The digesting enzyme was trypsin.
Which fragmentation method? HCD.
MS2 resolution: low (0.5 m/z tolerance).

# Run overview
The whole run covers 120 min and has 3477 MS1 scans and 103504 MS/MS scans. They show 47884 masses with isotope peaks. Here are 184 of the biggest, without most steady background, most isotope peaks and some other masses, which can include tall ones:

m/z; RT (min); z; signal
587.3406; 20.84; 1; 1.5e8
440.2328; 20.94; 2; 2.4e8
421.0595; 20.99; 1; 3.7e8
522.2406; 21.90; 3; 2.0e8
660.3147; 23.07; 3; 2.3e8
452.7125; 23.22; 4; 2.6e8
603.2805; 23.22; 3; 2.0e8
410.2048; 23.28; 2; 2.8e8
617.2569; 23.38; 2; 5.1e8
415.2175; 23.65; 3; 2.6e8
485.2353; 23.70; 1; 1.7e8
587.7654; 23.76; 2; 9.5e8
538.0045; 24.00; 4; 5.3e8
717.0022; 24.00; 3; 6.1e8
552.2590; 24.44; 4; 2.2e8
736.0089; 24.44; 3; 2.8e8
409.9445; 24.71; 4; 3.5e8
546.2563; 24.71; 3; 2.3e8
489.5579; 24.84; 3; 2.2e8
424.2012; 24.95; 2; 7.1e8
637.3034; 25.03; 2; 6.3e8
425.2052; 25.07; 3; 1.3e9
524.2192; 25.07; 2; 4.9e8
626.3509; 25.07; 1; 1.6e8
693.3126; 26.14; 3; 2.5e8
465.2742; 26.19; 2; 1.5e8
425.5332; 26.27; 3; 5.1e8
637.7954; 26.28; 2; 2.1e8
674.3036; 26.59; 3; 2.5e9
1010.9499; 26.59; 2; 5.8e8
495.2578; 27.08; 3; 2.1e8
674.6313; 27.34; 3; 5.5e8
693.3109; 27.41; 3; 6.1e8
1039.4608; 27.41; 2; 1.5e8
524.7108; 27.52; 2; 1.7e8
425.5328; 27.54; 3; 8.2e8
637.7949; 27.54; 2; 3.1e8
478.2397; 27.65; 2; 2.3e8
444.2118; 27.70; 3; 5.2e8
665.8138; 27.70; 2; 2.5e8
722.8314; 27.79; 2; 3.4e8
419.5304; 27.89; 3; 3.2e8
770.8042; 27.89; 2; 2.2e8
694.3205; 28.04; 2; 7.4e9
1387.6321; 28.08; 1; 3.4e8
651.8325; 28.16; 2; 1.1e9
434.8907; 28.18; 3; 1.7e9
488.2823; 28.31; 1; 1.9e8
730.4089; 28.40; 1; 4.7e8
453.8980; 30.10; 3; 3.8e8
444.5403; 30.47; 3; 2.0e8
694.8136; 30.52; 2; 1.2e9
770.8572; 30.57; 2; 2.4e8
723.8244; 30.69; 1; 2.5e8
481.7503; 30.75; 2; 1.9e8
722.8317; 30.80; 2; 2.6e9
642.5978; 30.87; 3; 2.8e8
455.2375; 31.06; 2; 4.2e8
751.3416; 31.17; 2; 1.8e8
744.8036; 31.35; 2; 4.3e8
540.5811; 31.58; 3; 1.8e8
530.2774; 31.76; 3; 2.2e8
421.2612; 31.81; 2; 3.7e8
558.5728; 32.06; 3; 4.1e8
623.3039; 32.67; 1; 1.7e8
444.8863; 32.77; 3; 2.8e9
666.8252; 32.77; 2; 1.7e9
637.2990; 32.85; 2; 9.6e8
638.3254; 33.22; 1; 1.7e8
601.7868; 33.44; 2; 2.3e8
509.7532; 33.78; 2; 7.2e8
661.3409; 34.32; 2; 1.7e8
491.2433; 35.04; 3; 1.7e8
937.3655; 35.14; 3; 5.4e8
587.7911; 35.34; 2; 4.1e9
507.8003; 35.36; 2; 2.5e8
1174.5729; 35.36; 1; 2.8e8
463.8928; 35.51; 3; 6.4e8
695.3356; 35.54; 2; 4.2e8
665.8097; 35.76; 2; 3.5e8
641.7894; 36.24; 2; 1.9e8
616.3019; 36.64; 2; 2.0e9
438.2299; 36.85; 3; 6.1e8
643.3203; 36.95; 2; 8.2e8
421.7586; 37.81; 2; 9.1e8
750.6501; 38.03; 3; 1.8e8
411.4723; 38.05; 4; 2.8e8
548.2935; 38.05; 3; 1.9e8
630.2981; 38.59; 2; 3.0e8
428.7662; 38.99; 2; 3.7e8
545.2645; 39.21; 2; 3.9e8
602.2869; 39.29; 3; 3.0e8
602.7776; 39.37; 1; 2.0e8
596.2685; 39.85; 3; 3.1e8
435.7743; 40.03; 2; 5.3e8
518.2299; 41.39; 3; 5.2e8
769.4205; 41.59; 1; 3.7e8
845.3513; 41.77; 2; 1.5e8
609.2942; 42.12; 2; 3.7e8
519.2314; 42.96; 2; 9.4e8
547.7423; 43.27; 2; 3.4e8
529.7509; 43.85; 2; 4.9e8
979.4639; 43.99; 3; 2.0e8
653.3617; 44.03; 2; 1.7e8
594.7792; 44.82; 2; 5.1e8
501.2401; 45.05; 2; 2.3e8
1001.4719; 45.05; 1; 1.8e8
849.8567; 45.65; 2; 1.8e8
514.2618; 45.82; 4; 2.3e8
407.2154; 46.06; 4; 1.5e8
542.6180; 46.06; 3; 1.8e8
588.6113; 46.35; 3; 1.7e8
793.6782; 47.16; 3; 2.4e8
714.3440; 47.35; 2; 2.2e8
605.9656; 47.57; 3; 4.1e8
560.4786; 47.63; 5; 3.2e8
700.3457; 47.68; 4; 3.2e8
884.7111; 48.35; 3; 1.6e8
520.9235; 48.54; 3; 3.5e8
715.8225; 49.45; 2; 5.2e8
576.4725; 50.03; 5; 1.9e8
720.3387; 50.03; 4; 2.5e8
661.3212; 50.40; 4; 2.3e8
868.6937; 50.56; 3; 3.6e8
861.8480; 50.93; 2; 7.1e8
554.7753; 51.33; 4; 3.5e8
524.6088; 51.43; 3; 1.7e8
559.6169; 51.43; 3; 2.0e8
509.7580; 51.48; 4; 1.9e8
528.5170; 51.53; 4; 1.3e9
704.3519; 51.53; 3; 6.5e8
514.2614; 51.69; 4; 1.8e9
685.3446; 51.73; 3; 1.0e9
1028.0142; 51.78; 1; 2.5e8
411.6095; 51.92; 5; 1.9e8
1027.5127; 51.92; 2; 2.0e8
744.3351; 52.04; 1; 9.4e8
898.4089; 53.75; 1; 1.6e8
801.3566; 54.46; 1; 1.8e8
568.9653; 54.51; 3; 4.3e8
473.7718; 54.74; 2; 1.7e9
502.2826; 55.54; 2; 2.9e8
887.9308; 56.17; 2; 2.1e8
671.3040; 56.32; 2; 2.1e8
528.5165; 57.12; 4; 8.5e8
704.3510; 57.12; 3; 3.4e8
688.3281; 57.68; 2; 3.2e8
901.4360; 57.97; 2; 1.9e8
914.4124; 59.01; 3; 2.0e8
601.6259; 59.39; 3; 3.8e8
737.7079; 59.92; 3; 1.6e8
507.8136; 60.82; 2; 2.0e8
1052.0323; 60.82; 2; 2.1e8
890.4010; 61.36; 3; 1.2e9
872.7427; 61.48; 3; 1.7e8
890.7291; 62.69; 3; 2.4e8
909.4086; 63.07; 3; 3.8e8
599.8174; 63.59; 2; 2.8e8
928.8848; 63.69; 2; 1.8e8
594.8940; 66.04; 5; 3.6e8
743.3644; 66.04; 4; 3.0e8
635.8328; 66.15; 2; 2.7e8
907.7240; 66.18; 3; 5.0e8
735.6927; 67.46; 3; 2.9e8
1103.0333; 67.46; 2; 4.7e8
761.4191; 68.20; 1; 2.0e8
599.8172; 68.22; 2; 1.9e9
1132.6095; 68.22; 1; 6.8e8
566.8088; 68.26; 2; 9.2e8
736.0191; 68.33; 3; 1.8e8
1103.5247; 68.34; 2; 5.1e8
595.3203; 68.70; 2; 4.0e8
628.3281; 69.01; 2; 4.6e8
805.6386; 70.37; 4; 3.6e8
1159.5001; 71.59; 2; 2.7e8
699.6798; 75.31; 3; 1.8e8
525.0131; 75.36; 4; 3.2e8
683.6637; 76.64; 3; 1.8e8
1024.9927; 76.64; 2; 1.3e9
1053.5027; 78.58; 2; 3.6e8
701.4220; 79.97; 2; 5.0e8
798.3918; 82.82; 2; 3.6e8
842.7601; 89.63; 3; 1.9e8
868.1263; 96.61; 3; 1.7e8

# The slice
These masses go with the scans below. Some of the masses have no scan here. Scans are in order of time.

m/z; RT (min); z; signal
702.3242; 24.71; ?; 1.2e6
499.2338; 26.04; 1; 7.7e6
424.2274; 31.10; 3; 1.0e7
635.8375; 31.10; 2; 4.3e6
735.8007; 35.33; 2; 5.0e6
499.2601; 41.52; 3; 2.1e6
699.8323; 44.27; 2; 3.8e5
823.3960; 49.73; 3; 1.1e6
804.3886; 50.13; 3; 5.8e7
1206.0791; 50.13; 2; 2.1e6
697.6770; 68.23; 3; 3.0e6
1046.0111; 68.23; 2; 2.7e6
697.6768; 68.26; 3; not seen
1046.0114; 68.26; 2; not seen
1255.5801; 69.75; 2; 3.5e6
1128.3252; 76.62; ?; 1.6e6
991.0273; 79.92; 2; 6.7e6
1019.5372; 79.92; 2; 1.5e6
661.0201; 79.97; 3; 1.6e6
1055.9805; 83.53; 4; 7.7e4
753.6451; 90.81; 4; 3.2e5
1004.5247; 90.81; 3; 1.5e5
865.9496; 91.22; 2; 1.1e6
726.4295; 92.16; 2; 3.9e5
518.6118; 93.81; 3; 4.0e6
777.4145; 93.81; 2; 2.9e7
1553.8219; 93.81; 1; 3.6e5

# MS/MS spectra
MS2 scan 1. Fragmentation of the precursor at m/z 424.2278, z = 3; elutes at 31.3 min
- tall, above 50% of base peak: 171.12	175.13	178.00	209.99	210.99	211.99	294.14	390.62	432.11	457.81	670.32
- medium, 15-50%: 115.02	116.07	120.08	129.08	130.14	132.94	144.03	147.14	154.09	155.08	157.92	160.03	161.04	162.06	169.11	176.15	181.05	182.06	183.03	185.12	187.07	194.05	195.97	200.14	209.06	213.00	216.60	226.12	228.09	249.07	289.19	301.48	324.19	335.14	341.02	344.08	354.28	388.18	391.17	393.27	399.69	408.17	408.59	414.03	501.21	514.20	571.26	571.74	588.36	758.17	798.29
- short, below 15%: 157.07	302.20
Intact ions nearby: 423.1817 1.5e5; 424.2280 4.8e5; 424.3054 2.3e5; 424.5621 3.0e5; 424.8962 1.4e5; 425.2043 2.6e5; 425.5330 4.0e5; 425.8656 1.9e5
Assignments: y1-H2O (157.07), y1 (175.13), b2-H2O (226.12), y2 (335.14), y5(2+) (344.08), y6(2+) (408.17), y3 (432.11), y7(2+) (457.81), y8(2+) (514.20), y9(2+) (571.26), y4 (588.36)
Proposed peptides:
#1 ENLVQVRPC(cam)R: very high

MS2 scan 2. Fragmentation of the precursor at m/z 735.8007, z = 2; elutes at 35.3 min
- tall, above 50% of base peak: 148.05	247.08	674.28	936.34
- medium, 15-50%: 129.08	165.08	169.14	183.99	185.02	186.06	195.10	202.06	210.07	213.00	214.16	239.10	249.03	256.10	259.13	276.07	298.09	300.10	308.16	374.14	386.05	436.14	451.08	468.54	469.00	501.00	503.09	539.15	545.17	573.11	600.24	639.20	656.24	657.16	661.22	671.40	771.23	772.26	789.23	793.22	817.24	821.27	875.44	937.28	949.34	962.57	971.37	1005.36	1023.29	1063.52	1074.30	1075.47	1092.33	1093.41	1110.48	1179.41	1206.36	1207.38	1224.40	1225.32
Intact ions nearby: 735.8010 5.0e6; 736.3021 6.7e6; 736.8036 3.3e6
Assignments: y1 (148.05), y2 (247.08), b2-NH3 (259.13), b2 (276.07), b3 (436.14), a4 (545.17), b4 (573.11), b5-H2O (656.24), b5-NH3 (657.16), b5 (674.28), b6 (821.27), b7 (936.34), b7 M+1 (937.28), b8-H2O (1005.36), b8 (1023.29), b9 (1110.48), b10-H2O (1206.36), b10 (1224.40), b10 M+1 (1225.32)
Proposed peptides:
#1 FQC(cam)HTFDSSNVE: very high

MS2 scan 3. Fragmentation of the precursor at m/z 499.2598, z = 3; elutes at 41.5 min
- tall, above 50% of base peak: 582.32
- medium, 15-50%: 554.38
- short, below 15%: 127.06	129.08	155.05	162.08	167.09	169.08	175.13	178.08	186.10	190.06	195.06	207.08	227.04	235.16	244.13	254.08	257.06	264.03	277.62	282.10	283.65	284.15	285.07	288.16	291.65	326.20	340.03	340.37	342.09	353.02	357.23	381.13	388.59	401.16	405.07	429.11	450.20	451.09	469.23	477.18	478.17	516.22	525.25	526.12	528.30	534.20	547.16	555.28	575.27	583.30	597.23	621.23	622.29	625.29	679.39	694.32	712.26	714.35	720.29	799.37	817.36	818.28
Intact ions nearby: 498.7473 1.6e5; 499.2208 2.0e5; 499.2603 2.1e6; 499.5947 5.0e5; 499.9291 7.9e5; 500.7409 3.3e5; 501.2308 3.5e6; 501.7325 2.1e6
Assignments: b2-NH3 (227.04), b2 (244.13), b3 (357.23), y4 (477.18), y5-H2O (516.22), b5 (525.25), b5 M+1 (526.12), y5 (534.20), a6 (554.38), b6 (582.32), b6 M+1 (583.30), y6 (621.23), y6 M+1 (622.29), b7 (679.39), y7 (720.29), y8 (817.36), y8 M+1 (818.28)
Proposed peptides:
#1 SRLPAGPPVSGHFSS: very high

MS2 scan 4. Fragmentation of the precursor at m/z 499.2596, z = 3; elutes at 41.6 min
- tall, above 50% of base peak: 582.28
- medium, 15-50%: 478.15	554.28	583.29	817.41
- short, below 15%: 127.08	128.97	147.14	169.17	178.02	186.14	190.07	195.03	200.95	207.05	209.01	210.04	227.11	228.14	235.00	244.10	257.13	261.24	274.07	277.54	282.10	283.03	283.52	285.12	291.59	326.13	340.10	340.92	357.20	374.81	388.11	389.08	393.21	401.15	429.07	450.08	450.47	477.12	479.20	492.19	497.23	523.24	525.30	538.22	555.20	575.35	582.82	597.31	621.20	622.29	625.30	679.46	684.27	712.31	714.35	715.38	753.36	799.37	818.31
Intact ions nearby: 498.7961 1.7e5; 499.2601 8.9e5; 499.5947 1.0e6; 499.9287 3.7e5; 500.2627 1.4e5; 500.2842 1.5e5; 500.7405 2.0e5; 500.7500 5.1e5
Same precursor as scan 3 and at about the same time. Recurring here: scan 3's b2, b3, b5, b6, y6 and y8.
Assignments: b2-NH3 (227.11), b2 (244.10), y3 (340.10), b3 (357.20), b5 (525.30), a6 (554.28), b6 (582.28), y6 (621.20), y8 (817.41), y8 M+1 (818.31)
Proposed peptides:
#1 SRLPAGPPVSGHFSS: very high

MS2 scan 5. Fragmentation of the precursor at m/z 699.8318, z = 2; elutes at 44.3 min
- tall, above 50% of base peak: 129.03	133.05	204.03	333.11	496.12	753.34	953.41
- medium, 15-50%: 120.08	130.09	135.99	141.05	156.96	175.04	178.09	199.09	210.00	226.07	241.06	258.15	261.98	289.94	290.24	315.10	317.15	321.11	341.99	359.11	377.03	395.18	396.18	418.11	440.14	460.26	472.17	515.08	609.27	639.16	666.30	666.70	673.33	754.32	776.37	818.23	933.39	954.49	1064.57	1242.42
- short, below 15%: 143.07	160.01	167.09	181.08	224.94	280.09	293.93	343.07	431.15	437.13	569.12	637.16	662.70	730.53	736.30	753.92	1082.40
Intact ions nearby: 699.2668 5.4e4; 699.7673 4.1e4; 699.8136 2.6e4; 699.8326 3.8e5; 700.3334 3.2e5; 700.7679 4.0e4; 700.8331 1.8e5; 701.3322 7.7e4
Assignments: a2 (129.03), imm. Y (135.99), b2 (156.96), y2-H2O (315.10), b3 (317.15), y2 (333.11), y6(2+) (377.03), a4 (418.11), y3 (496.12), b5-H2O (515.08), y4 (609.27), y5 (666.30), y6-NH3 (736.30), y6 (753.34), y8 (953.41), y8 M+1 (954.49), y9 (1082.40), y10 (1242.42)
Proposed peptides:
#1 GVC(cam)ESISGIYE(cam)K: moderate

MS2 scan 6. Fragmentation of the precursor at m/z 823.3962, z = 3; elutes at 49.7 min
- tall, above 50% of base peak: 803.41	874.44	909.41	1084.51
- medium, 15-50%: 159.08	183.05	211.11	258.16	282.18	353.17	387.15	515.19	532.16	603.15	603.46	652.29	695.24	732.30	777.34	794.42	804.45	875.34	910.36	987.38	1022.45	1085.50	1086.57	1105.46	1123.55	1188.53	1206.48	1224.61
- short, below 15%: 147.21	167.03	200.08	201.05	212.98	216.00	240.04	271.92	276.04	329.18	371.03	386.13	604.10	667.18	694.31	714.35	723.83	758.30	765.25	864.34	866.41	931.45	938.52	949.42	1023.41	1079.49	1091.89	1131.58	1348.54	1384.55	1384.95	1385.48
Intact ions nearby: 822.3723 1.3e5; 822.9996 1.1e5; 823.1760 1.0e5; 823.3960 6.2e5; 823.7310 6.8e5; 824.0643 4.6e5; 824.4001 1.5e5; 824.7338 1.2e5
Assignments: y1 (147.21), b2 (159.08), b3-H2O (240.04), b3 (258.16), y2 (276.04), b4 (329.18), b5 or y3-H2O (386.13), y3-NH3 (387.15), y4 (532.16), y5 (603.46), b7 or y18(3+) (695.24), y6-H2O or y19(3+) (714.35), y13(2+) (723.83), y6 or b14-H2O(2+) (732.30), b8 (794.42), y7 (803.41), y7 M+1 (804.45), y8 (874.44), y8 M+1 (875.34), b9 (909.41), b9 M+1 (910.36), y9 (987.38), b10 (1022.45), b10 M+1 (1023.41), y10 (1084.51), y10 M+1 (1085.50), b11 (1123.55), b12 (1224.61), b13 (1384.55)
Proposed peptides:
#1 SAVAGDH(cam)VDLTTC(cam)PLAAEAQQEK: low
#2 SAVAGD(cam)HVDLTTC(cam)PLAAEAQQEK: very low

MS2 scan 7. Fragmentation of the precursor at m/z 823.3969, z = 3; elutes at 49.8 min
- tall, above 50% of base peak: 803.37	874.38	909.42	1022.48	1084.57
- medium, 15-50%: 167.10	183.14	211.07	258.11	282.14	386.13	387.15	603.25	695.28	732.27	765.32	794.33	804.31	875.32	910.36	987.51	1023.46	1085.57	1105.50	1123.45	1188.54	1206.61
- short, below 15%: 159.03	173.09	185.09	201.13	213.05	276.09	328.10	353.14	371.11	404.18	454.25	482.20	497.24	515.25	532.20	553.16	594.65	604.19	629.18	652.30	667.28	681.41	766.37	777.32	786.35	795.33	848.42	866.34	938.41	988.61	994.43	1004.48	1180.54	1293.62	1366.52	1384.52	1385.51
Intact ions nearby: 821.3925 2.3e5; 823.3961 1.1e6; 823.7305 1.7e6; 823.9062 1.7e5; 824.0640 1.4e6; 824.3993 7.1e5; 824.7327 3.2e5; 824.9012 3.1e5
Assignments: b2 (159.03), b3 (258.11), y2 (276.09), b5 (386.13), y3 (404.18), y4-NH3 (515.25), y4 (532.20), y5 (603.25), y5 M+1 (604.19), a7 (667.28), b7 (695.28), y6 (732.27), y7-NH3 (786.35), b8 (794.33), b8 M+1 (795.33), y7 (803.37), y7 M+1 (804.31), y8 (874.38), y8 M+1 (875.32), b9 (909.42), b9 M+1 (910.36), y9 (987.51), y9 M+1 (988.61), a10 (994.43), b10-H2O (1004.48), b10 (1022.48), b10 M+1 (1023.46), y10 (1084.57), y10 M+1 (1085.57), b11-H2O (1105.50), b11 (1123.45), b13-H2O (1366.52), b13 (1384.52), b13 M+1 (1385.51)
Proposed peptides:
#1 SAVAGDH(cam)VDLTTC(cam)PLAAEAQQEK: low
#2 SAVAGD(cam)HVDLTTC(cam)PLAAEAQQEK: very low

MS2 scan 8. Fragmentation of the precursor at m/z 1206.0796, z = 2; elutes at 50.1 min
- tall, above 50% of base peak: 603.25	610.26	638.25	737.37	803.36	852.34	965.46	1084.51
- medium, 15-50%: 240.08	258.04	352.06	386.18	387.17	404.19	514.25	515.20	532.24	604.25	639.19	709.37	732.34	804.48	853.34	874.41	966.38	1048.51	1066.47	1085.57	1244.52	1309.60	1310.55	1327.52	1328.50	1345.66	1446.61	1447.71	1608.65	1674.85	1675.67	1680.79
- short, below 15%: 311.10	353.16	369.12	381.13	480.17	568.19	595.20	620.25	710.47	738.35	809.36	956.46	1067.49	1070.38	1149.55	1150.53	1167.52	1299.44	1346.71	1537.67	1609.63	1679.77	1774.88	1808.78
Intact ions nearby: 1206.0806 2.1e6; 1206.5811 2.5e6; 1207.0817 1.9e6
Assignments: b3-H2O (240.08), b3 (258.04), b4-H2O (311.10), b5 (386.18), y3-NH3 (387.17), y3 (404.19), y4-H2O (514.25), y4-NH3 (515.20), y4 (532.24), y5 (603.25), y5 M+1 (604.25), a7 (610.26), b7-H2O (620.25), b7 (638.25), b7 M+1 (639.19), a8 (709.37), y6 (732.34), b8 (737.37), b8 M+1 (738.35), y7 (803.36), y7 M+1 (804.48), b9 (852.34), b9 M+1 (853.34), y8 (874.41), y17(2+) (956.46), b10 (965.46), b10 M+1 (966.38), b11-H2O (1048.51), b11 (1066.47), y10 (1084.51), y10 M+1 (1085.57), b12-H2O (1149.55), b12-H2O M+1 (1150.53), b12 (1167.52), y11 (1244.52), b13-H2O (1309.60), b13-H2O M+1 (1310.55), b13 (1327.52), b13 M+1 (1328.50), y12 (1345.66), y12 M+1 (1346.71), y13 (1446.61), b15 (1537.67), b16 (1608.65), b16 M+1 (1609.63), y15 (1674.85), y15 M+1 (1675.67), b17 (1679.77), b18 (1808.78)
Proposed peptides:
#1 SAVAGDHVDLTTC(cam)PLAAEAQQEK: very high

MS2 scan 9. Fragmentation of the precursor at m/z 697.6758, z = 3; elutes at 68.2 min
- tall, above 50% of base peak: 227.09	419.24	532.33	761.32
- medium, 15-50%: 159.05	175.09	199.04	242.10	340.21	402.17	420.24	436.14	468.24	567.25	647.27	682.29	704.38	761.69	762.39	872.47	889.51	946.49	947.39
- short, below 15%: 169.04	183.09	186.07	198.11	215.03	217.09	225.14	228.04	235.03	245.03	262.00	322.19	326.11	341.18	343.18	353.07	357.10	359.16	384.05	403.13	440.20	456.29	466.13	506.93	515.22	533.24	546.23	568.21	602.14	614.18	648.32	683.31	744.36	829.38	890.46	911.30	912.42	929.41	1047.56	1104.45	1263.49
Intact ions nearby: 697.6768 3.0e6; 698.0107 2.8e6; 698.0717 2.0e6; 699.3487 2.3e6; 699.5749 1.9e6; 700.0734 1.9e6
Assignments: y1 (175.09), a2 (199.04), b2 (227.09), y2 (322.19), b3 (340.21), y3-NH3 (402.17), y3-NH3 M+1 (403.13), y3 (419.24), y3 M+1 (420.24), a4 (440.20), b4 (468.24), y10-H2O(2+) or y4-NH3 (515.22), y4 (532.33), y4 M+1 (533.24), b5 (567.25), b5 M+1 (568.21), b12(2+) (602.14), y5 (647.27), y5 M+1 (648.32), b6 (682.29), b6 M+1 (683.31), y6 (704.38), y7-NH3 (744.36), y7 (761.32), b7 (829.38), y8-NH3 (872.47), y8 (889.51), y8 M+1 (890.46), y9-NH3 (929.41), y9 (946.49), y9 M+1 (947.39), y10 (1047.56), y11 (1104.45)
Proposed peptides:
#1 PELQVDFGTGTGQGGDIPFR: very high

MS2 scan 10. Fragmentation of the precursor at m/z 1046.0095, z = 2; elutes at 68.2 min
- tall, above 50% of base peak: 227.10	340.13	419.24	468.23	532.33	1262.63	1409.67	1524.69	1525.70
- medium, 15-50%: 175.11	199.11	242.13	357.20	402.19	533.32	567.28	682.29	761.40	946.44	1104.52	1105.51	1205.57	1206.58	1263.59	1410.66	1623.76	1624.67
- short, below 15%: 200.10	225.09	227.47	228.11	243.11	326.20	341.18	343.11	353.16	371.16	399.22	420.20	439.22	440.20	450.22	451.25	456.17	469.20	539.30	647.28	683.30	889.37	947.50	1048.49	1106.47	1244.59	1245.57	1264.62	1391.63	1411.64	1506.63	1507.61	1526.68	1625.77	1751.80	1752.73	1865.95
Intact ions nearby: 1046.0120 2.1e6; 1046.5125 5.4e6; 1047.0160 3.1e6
Same neutral mass as scan 9, at another charge and at about the same time. Recurring here: that scan's y1, y3, y4, y5, y7, y8, y9 and y11.
Assignments: y1 (175.11), a2 (199.11), b2 (227.10), b3 (340.13), y3-NH3 (402.19), y3 (419.24), y3 M+1 (420.20), a4 (440.20), b4-H2O (450.22), b4 (468.23), b4 M+1 (469.20), y4 (532.33), y4 M+1 (533.32), a5 (539.30), b5 (567.28), y5 (647.28), b6 (682.29), b6 M+1 (683.30), y7 (761.40), y8 (889.37), y9 (946.44), y9 M+1 (947.50), y11 (1104.52), y11 M+1 (1105.51), y12 (1205.57), y12 M+1 (1206.58), y13-H2O (1244.59), y13 (1262.63), y13 M+1 (1263.59), y14-H2O (1391.63), y14 (1409.67), y14 M+1 (1410.66), y15-H2O (1506.63), y15-H2O M+1 (1507.61), y15 (1524.69), y15 M+1 (1525.70), y16 (1623.76), y16 M+1 (1624.67), y17 (1751.80), y17 M+1 (1752.73)
Proposed peptides:
#1 PELQVDFGTGTGQGGDIPFR: very high

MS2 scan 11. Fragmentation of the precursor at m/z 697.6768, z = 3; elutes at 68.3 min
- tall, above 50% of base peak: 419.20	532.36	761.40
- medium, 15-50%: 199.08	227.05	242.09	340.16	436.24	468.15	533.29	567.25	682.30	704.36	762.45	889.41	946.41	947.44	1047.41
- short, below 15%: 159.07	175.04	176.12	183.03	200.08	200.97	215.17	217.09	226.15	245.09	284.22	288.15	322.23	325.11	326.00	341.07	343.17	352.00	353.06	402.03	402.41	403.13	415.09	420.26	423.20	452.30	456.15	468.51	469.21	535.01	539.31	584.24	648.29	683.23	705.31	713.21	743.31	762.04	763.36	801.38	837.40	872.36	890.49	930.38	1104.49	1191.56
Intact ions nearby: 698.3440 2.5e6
The same precursor as scan 9 and at about the same time. Shared peaks include that scan's y3, y4, y6, y7, y8, y9, y10 and y11.
Assignments: y1 (175.04), a2 (199.08), b2 (227.05), b5(2+) (284.22), y2 (322.23), b3 (340.16), y3 (419.20), y3 M+1 (420.26), b4 (468.15), y4 (532.36), y4 M+1 (533.29), a5 (539.31), b5 (567.25), b6 (682.30), b6 M+1 (683.23), y6 (704.36), y7-H2O (743.31), y7 (761.40), a7 (801.38), y8-NH3 (872.36), y8 (889.41), y8 M+1 (890.49), y9 (946.41), y9 M+1 (947.44), y10 (1047.41), y11 (1104.49)
Proposed peptides:
#1 PELQVDFGTGTGQGGDIPFR: very high

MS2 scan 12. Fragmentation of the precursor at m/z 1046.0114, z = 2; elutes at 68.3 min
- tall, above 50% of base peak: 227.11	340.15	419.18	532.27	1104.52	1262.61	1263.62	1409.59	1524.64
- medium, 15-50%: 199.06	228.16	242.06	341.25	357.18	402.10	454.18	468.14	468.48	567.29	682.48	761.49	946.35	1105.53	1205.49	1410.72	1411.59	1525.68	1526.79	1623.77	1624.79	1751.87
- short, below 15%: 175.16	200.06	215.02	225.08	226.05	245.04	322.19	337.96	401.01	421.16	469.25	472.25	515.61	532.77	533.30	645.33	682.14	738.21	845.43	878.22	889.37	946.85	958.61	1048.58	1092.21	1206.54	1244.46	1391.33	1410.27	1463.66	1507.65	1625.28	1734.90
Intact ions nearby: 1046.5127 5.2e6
The same neutral mass as scan 11, in a different charge state and at about the same time. Recurring here: scan 11's y1, y2, y3, y4, y7, y8, y9 and y11.
Assignments: y1 (175.16), a2 (199.06), b2 (227.11), y2 (322.19), b3 (340.15), y3-NH3 (402.10), y3 (419.18), b4 (468.14), y4 (532.27), b5 (567.29), b6 (682.48), y7 (761.49), y8 (889.37), y9 (946.35), y11 (1104.52), y11 M+1 (1105.53), y12 (1205.49), y12 M+1 (1206.54), y13 (1262.61), y13 M+1 (1263.62), y14 (1409.59), y15-NH3 (1507.65), y15 (1524.64), y15 M+1 (1525.68), y16 (1623.77), y16 M+1 (1624.79), y17 (1751.87)
Proposed peptides:
#1 PELQVDFGTGTGQGGDIPFR: very high

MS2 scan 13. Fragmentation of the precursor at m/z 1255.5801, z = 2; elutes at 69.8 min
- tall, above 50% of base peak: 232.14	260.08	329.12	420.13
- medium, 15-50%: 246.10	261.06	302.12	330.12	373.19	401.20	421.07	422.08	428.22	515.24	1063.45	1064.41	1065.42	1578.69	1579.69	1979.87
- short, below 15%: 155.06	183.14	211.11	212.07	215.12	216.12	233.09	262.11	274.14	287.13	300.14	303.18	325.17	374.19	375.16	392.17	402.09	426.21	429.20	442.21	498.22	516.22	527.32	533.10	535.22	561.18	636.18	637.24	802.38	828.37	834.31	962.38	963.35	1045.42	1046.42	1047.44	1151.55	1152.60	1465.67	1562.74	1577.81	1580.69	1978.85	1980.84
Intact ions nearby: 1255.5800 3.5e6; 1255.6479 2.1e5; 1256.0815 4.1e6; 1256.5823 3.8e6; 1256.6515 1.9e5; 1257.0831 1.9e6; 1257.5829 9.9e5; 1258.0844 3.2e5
Assignments: a2 (232.14), b2 (260.08), y3-H2O (287.13), a3 (392.17), y4-NH3 (401.20), b3 (420.13), y5-NH3 (498.22), y5 (515.24), y5 M+1 (516.22), b4 (533.10), b7 (834.31), y19(2+) (1046.42), y14 (1577.81), b17-NH3 (1978.85)
Proposed peptides:
#1 C(cam)VC(cam)LPGFVPSDKPNYC(cam)TPLNTA: moderate

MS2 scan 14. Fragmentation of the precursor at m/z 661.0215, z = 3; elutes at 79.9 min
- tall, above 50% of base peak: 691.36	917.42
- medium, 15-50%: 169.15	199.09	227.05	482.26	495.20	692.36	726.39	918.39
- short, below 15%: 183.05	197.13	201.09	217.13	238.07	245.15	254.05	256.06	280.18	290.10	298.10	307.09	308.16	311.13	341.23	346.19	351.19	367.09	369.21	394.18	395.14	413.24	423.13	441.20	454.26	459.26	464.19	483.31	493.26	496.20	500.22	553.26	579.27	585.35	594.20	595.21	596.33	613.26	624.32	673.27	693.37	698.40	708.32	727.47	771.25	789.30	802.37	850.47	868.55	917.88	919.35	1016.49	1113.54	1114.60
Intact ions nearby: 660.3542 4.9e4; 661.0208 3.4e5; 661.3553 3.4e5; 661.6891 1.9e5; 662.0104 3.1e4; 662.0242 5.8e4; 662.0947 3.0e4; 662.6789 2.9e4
Assignments: y2-NH3 (290.10), y2 (307.09), b4 (311.13), y6(2+) (346.19), y3 (394.18), y8(2+) (459.26), b6-H2O (493.26), y4 (495.20), y4 M+1 (496.20), y5 (594.20), b7 (624.32), y6-H2O (673.27), y6 (691.36), y6 M+1 (692.36), y7-H2O (802.37), b9-H2O (850.47), b9 (868.55), y8 (917.42), y9 (1016.49), y10 (1113.54), y10 M+1 (1114.60)
Proposed peptides:
#1 AAPASILPFPVPEPVTSC(cam)K: very high

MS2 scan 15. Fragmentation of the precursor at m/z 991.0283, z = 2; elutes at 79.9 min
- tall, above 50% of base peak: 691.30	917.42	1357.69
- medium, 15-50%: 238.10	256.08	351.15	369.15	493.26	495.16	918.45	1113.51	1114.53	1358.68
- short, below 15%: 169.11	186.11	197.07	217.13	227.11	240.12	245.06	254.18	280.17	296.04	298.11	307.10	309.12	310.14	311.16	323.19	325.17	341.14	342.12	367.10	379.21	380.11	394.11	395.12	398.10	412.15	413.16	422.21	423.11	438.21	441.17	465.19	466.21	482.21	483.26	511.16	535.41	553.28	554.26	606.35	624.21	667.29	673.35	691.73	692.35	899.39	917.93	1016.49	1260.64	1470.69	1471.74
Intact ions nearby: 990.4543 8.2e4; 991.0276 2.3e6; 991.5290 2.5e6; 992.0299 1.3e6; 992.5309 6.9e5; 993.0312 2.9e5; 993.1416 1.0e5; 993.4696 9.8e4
The same neutral mass as scan 14, at another charge and at about the same time. The peaks in common include that scan's b7, y2, y3, y4, y6, y8, y9 and y10.
Assignments: b3 (240.12), y2 (307.10), b4 (311.16), b5-H2O (380.11), y3 (394.11), b5 (398.10), b6-H2O (493.26), y4 (495.16), b6 (511.16), b7-H2O (606.35), b7 (624.21), y6-H2O (673.35), y6 (691.30), y8-H2O (899.39), y8 (917.42), y9 (1016.49), y10 (1113.51), y10 M+1 (1114.53), y11 (1260.64), y12 (1357.69), y12 M+1 (1358.68), y13 (1470.69), y13 M+1 (1471.74)
Proposed peptides:
#1 AAPASILPFPVPEPVTSC(cam)K: very high

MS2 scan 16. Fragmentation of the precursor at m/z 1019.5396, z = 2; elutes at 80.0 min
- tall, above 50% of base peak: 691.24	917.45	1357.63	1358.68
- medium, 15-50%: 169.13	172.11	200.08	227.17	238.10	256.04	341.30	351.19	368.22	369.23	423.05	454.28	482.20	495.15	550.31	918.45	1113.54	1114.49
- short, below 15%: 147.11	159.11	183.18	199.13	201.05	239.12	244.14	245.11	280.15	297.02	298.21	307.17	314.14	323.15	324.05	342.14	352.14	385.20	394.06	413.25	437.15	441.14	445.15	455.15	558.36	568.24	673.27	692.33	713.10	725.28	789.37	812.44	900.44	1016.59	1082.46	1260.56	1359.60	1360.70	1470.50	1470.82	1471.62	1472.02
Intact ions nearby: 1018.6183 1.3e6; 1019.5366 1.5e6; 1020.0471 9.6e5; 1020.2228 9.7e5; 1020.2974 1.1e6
Against scan 14, this peptide measures about 57.02 Da heavier. Recurring here: that scan's y2, y3, y4, y6, y8, y9 and y10. Shifted by that mass: scan 14's b4 to 368.22.
Assignments: y1 (147.11), a2 (172.11), b2 (200.08), b3-NH3 (280.15), b3 (297.02), y2 (307.17), b4 (368.22), y3 (394.06), b5-H2O (437.15), b5 (455.15), y4 (495.15), b6-H2O (550.31), b6 (568.24), y6-H2O (673.27), y6 (691.24), y6 M+1 (692.33), y8-NH3 (900.44), y8 (917.45), y8 M+1 (918.45), y9 (1016.59), y10 (1113.54), y10 M+1 (1114.49), y11 (1260.56), y12 (1357.63), y12 M+1 (1358.68), y13 (1470.82), y13 M+1 (1471.62)
Proposed peptides:
#1 (cam)-AAPASILPFPVPEPVTSC(cam)K: moderate

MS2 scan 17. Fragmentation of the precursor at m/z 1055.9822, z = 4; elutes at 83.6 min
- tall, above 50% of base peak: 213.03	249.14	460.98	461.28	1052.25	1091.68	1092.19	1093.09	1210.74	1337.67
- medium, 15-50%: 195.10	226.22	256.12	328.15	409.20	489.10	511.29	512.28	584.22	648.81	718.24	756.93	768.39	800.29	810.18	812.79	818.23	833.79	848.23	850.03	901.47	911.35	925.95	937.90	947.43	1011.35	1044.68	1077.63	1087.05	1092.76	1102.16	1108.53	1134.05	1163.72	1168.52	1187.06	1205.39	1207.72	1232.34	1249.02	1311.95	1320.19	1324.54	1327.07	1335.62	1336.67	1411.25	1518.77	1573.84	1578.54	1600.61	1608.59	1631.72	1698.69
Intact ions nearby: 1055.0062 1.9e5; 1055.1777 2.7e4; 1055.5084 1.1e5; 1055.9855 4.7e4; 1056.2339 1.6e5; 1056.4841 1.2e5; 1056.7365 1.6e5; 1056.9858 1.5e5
Assignments: a2 (226.22), y2 (249.14), y4 (460.98), b8(2+) (489.10), b12(2+) (718.24), b13(2+) (800.29), y14(2+) (833.79), b23(3+) (901.47), y27(3+) (1044.68), b10 (1205.39), y23(2+) (1311.95)
Proposed peptides:
#1 RPC(cam)FSDLTLDETYVPKPFDGESFTFHADIC(cam)TLPDTE: moderate

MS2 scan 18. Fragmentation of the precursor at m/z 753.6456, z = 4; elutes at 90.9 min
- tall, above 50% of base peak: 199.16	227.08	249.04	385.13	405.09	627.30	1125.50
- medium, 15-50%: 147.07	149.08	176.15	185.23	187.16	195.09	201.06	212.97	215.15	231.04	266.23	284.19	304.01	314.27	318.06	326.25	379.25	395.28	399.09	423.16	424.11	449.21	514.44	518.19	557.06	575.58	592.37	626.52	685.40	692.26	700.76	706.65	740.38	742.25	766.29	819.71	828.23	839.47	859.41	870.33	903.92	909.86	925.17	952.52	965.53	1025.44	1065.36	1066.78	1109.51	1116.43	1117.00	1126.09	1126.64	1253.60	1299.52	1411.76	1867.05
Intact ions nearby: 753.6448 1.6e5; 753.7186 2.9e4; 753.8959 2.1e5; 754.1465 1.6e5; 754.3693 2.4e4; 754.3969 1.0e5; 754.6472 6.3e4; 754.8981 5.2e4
Assignments: a2 (147.07), y2-NH3 (231.04), b3-H2O (304.01), y5(2+) (314.27), y3 (385.13), b4-H2O (405.09), b4 (423.16), b5-H2O (518.19), y5 (627.30), y6 (740.38), y7 (839.47), y14(2+) (859.41), y15(2+) or b16(2+) (909.86), y8 (952.52), y17(2+) (1025.44), y19-NH3(2+) or y19-H2O(2+) (1117.00), y19(2+) (1125.50)
Proposed peptides:
#1 SSFTILLSNTETHEEKEILVLLEHQT: high

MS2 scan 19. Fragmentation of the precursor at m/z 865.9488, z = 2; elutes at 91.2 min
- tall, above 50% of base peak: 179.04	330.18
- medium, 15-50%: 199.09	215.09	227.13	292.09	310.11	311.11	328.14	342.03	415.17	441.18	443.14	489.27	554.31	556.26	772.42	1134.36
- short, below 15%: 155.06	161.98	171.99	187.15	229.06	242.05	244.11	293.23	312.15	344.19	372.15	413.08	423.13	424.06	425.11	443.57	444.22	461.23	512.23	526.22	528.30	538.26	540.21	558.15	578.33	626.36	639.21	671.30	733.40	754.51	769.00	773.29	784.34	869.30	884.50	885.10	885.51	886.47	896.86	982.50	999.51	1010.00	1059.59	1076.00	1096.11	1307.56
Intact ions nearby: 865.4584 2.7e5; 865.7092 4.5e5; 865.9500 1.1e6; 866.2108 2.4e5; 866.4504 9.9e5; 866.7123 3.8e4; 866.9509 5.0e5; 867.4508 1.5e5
Assignments: y1 (179.04), a2 (187.15), b2 (215.09), y2 (292.09), b3 (330.18), a4 (415.17), b4 (443.14), a5 (528.30), b5-H2O (538.26), b5 (556.26), b7 (772.42), b8 (885.51), b9-NH3 (982.50), b9 (999.51)
Proposed peptides:
#1 ITDLITDLNPETILC(cam): very high

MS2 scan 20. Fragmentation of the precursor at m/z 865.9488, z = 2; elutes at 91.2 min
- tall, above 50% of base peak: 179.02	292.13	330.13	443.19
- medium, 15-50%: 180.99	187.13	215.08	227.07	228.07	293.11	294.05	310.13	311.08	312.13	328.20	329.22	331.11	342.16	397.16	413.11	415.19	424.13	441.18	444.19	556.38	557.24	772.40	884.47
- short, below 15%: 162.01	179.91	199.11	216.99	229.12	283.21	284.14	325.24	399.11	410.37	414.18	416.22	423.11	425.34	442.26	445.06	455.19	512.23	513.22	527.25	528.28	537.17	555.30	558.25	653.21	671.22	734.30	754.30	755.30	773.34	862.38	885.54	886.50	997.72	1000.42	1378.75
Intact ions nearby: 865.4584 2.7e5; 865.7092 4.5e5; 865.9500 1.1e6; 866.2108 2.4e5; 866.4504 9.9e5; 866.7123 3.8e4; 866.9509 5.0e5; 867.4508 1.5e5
Same precursor as scan 19 and at about the same time. Shared peaks include that scan's b2, b3, b4, b5, b7, y1 and y2.
Assignments: y1-NH3 (162.01), y1 (179.02), a2 (187.13), b2 (215.08), y2 (292.13), b3-H2O (312.13), b3 (330.13), a4 (415.19), b4 (443.19), a5 (528.28), b5 (556.38), b7-H2O (754.30), b7 (772.40), b7 M+1 (773.34)
Proposed peptides:
#1 ITDLITDLNPETILC(cam): very high

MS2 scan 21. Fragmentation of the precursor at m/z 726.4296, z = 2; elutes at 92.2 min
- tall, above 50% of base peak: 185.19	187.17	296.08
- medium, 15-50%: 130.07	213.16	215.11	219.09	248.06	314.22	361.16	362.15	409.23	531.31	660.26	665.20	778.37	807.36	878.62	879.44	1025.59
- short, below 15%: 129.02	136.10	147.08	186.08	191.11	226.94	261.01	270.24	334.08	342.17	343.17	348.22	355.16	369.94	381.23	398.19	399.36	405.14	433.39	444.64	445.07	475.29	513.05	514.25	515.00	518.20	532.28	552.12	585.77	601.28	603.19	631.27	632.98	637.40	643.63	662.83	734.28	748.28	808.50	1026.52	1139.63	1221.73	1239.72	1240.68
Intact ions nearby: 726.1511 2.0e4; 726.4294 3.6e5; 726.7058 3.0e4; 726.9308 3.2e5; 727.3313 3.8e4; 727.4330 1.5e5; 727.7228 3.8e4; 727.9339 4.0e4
Assignments: y1-H2O (129.02), y1-NH3 (130.07), y1 (147.08), a2 (185.19), b2 (213.16), y2 (248.06), b3-H2O (296.08), b3 (314.22), y3 (361.16), a4 (399.36), b4-H2O (409.23), y5 (531.31), y5 M+1 (532.28), y6 (660.26), y7 (807.36), y7 M+1 (808.50), y8 (878.62), y8 M+1 (879.44), y9 (1025.59), y9 M+1 (1026.52), y11-H2O (1221.73), y11 (1239.72), y11 M+1 (1240.68)
Proposed peptides:
#1 IVTIFAFEGILTK: very high

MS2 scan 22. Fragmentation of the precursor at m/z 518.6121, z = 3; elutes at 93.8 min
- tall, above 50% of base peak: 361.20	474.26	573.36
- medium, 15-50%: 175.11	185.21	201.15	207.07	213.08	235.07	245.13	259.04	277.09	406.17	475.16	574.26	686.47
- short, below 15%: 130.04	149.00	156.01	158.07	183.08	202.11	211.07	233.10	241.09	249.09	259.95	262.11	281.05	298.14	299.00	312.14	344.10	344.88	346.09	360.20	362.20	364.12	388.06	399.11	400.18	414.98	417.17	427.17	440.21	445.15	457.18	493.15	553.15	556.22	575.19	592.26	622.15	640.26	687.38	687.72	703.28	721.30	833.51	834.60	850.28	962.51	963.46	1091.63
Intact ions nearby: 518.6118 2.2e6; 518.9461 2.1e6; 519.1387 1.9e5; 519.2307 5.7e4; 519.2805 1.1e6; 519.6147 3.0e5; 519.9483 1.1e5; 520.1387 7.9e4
Assignments: y1-NH3 (158.07), y1 (175.11), a2 (201.15), b2-H2O (211.07), y2-NH3 (245.13), y2 (262.11), b3-H2O (298.14), y3 (361.20), y3 M+1 (362.20), y7(2+) (417.17), b4-H2O (445.15), y4-NH3 (457.18), y4 (474.26), y4 M+1 (475.16), y5 (573.36), y5 M+1 (574.26), b5 (592.26), y6 (686.47), y6 M+1 (687.38), b6-H2O (703.28), b6 (721.30), y7 (833.51), y7 M+1 (834.60), y8 (962.51), y9 (1091.63)
Proposed peptides:
#1 EVSFEEFIVLVSR: very high

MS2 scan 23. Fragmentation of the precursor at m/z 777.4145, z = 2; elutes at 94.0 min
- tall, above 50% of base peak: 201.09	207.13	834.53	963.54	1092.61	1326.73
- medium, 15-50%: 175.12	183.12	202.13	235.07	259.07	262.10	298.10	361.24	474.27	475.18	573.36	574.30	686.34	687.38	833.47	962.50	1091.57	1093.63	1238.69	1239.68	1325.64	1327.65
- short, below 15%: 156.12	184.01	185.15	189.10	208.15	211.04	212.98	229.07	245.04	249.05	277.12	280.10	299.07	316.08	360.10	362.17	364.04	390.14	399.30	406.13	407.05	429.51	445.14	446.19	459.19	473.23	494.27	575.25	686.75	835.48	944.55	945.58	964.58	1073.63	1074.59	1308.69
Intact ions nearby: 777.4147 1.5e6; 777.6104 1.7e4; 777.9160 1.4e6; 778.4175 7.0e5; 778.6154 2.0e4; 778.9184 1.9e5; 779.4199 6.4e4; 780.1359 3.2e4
Same neutral mass as scan 22, at another charge and at about the same time. The peaks in common include scan 22's y2, y3, y4, y5, y6, y7, y8 and y9.
Assignments: y1 (175.12), a2 (201.09), b2-H2O (211.04), b2 (229.07), y2-NH3 (245.04), y2 (262.10), b3-H2O (298.10), b3 (316.08), y3 (361.24), y3 M+1 (362.17), b4-H2O (445.14), b4-NH3 (446.19), y4 (474.27), y5 (573.36), y6 (686.34), y7 (833.47), y8-H2O (944.55), y8-NH3 (945.58), y8 (962.50), y9-H2O (1073.63), y9 (1091.57), y10 (1238.69), y11-NH3 (1308.69), y11 (1325.64)
Proposed peptides:
#1 EVSFEEFIVLVSR: very high

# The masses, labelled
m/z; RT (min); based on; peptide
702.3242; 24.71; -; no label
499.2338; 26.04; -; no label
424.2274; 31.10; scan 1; ENLVQVRPC(cam)R
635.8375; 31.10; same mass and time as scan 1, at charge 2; ENLVQVRPC(cam)R
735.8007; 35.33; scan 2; FQC(cam)HTFDSSNVE
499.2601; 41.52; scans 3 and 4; SRLPAGPPVSGHFSS
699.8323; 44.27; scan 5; GVC(cam)ESISGIYE(cam)K (uncertain)
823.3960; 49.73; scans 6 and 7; SAVAGDH(cam)VDLTTC(cam)PLAAEAQQEK (uncertain)
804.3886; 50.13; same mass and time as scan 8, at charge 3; SAVAGDHVDLTTC(cam)PLAAEAQQEK
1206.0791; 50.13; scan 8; SAVAGDHVDLTTC(cam)PLAAEAQQEK
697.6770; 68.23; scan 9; PELQVDFGTGTGQGGDIPFR
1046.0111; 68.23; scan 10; PELQVDFGTGTGQGGDIPFR
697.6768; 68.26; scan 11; PELQVDFGTGTGQGGDIPFR
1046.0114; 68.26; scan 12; PELQVDFGTGTGQGGDIPFR
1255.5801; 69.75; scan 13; C(cam)VC(cam)LPGFVPSDKPNYC(cam)TPLNTA (uncertain)
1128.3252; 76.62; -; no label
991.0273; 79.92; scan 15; AAPASILPFPVPEPVTSC(cam)K
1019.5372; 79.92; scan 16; (cam)-AAPASILPFPVPEPVTSC(cam)K (uncertain)
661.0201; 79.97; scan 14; AAPASILPFPVPEPVTSC(cam)K
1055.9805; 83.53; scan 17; RPC(cam)FSDLTLDETYVPKPFDGESFTFHADIC(cam)TLPDTE (uncertain)
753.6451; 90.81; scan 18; SSFTILLSNTETHEEKEILVLLEHQT
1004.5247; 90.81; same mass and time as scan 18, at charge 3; SSFTILLSNTETHEEKEILVLLEHQT
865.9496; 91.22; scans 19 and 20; ITDLITDLNPETILC(cam)
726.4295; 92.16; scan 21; IVTIFAFEGILTK
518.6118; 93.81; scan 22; EVSFEEFIVLVSR
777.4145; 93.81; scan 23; EVSFEEFIVLVSR
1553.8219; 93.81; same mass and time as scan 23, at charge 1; EVSFEEFIVLVSR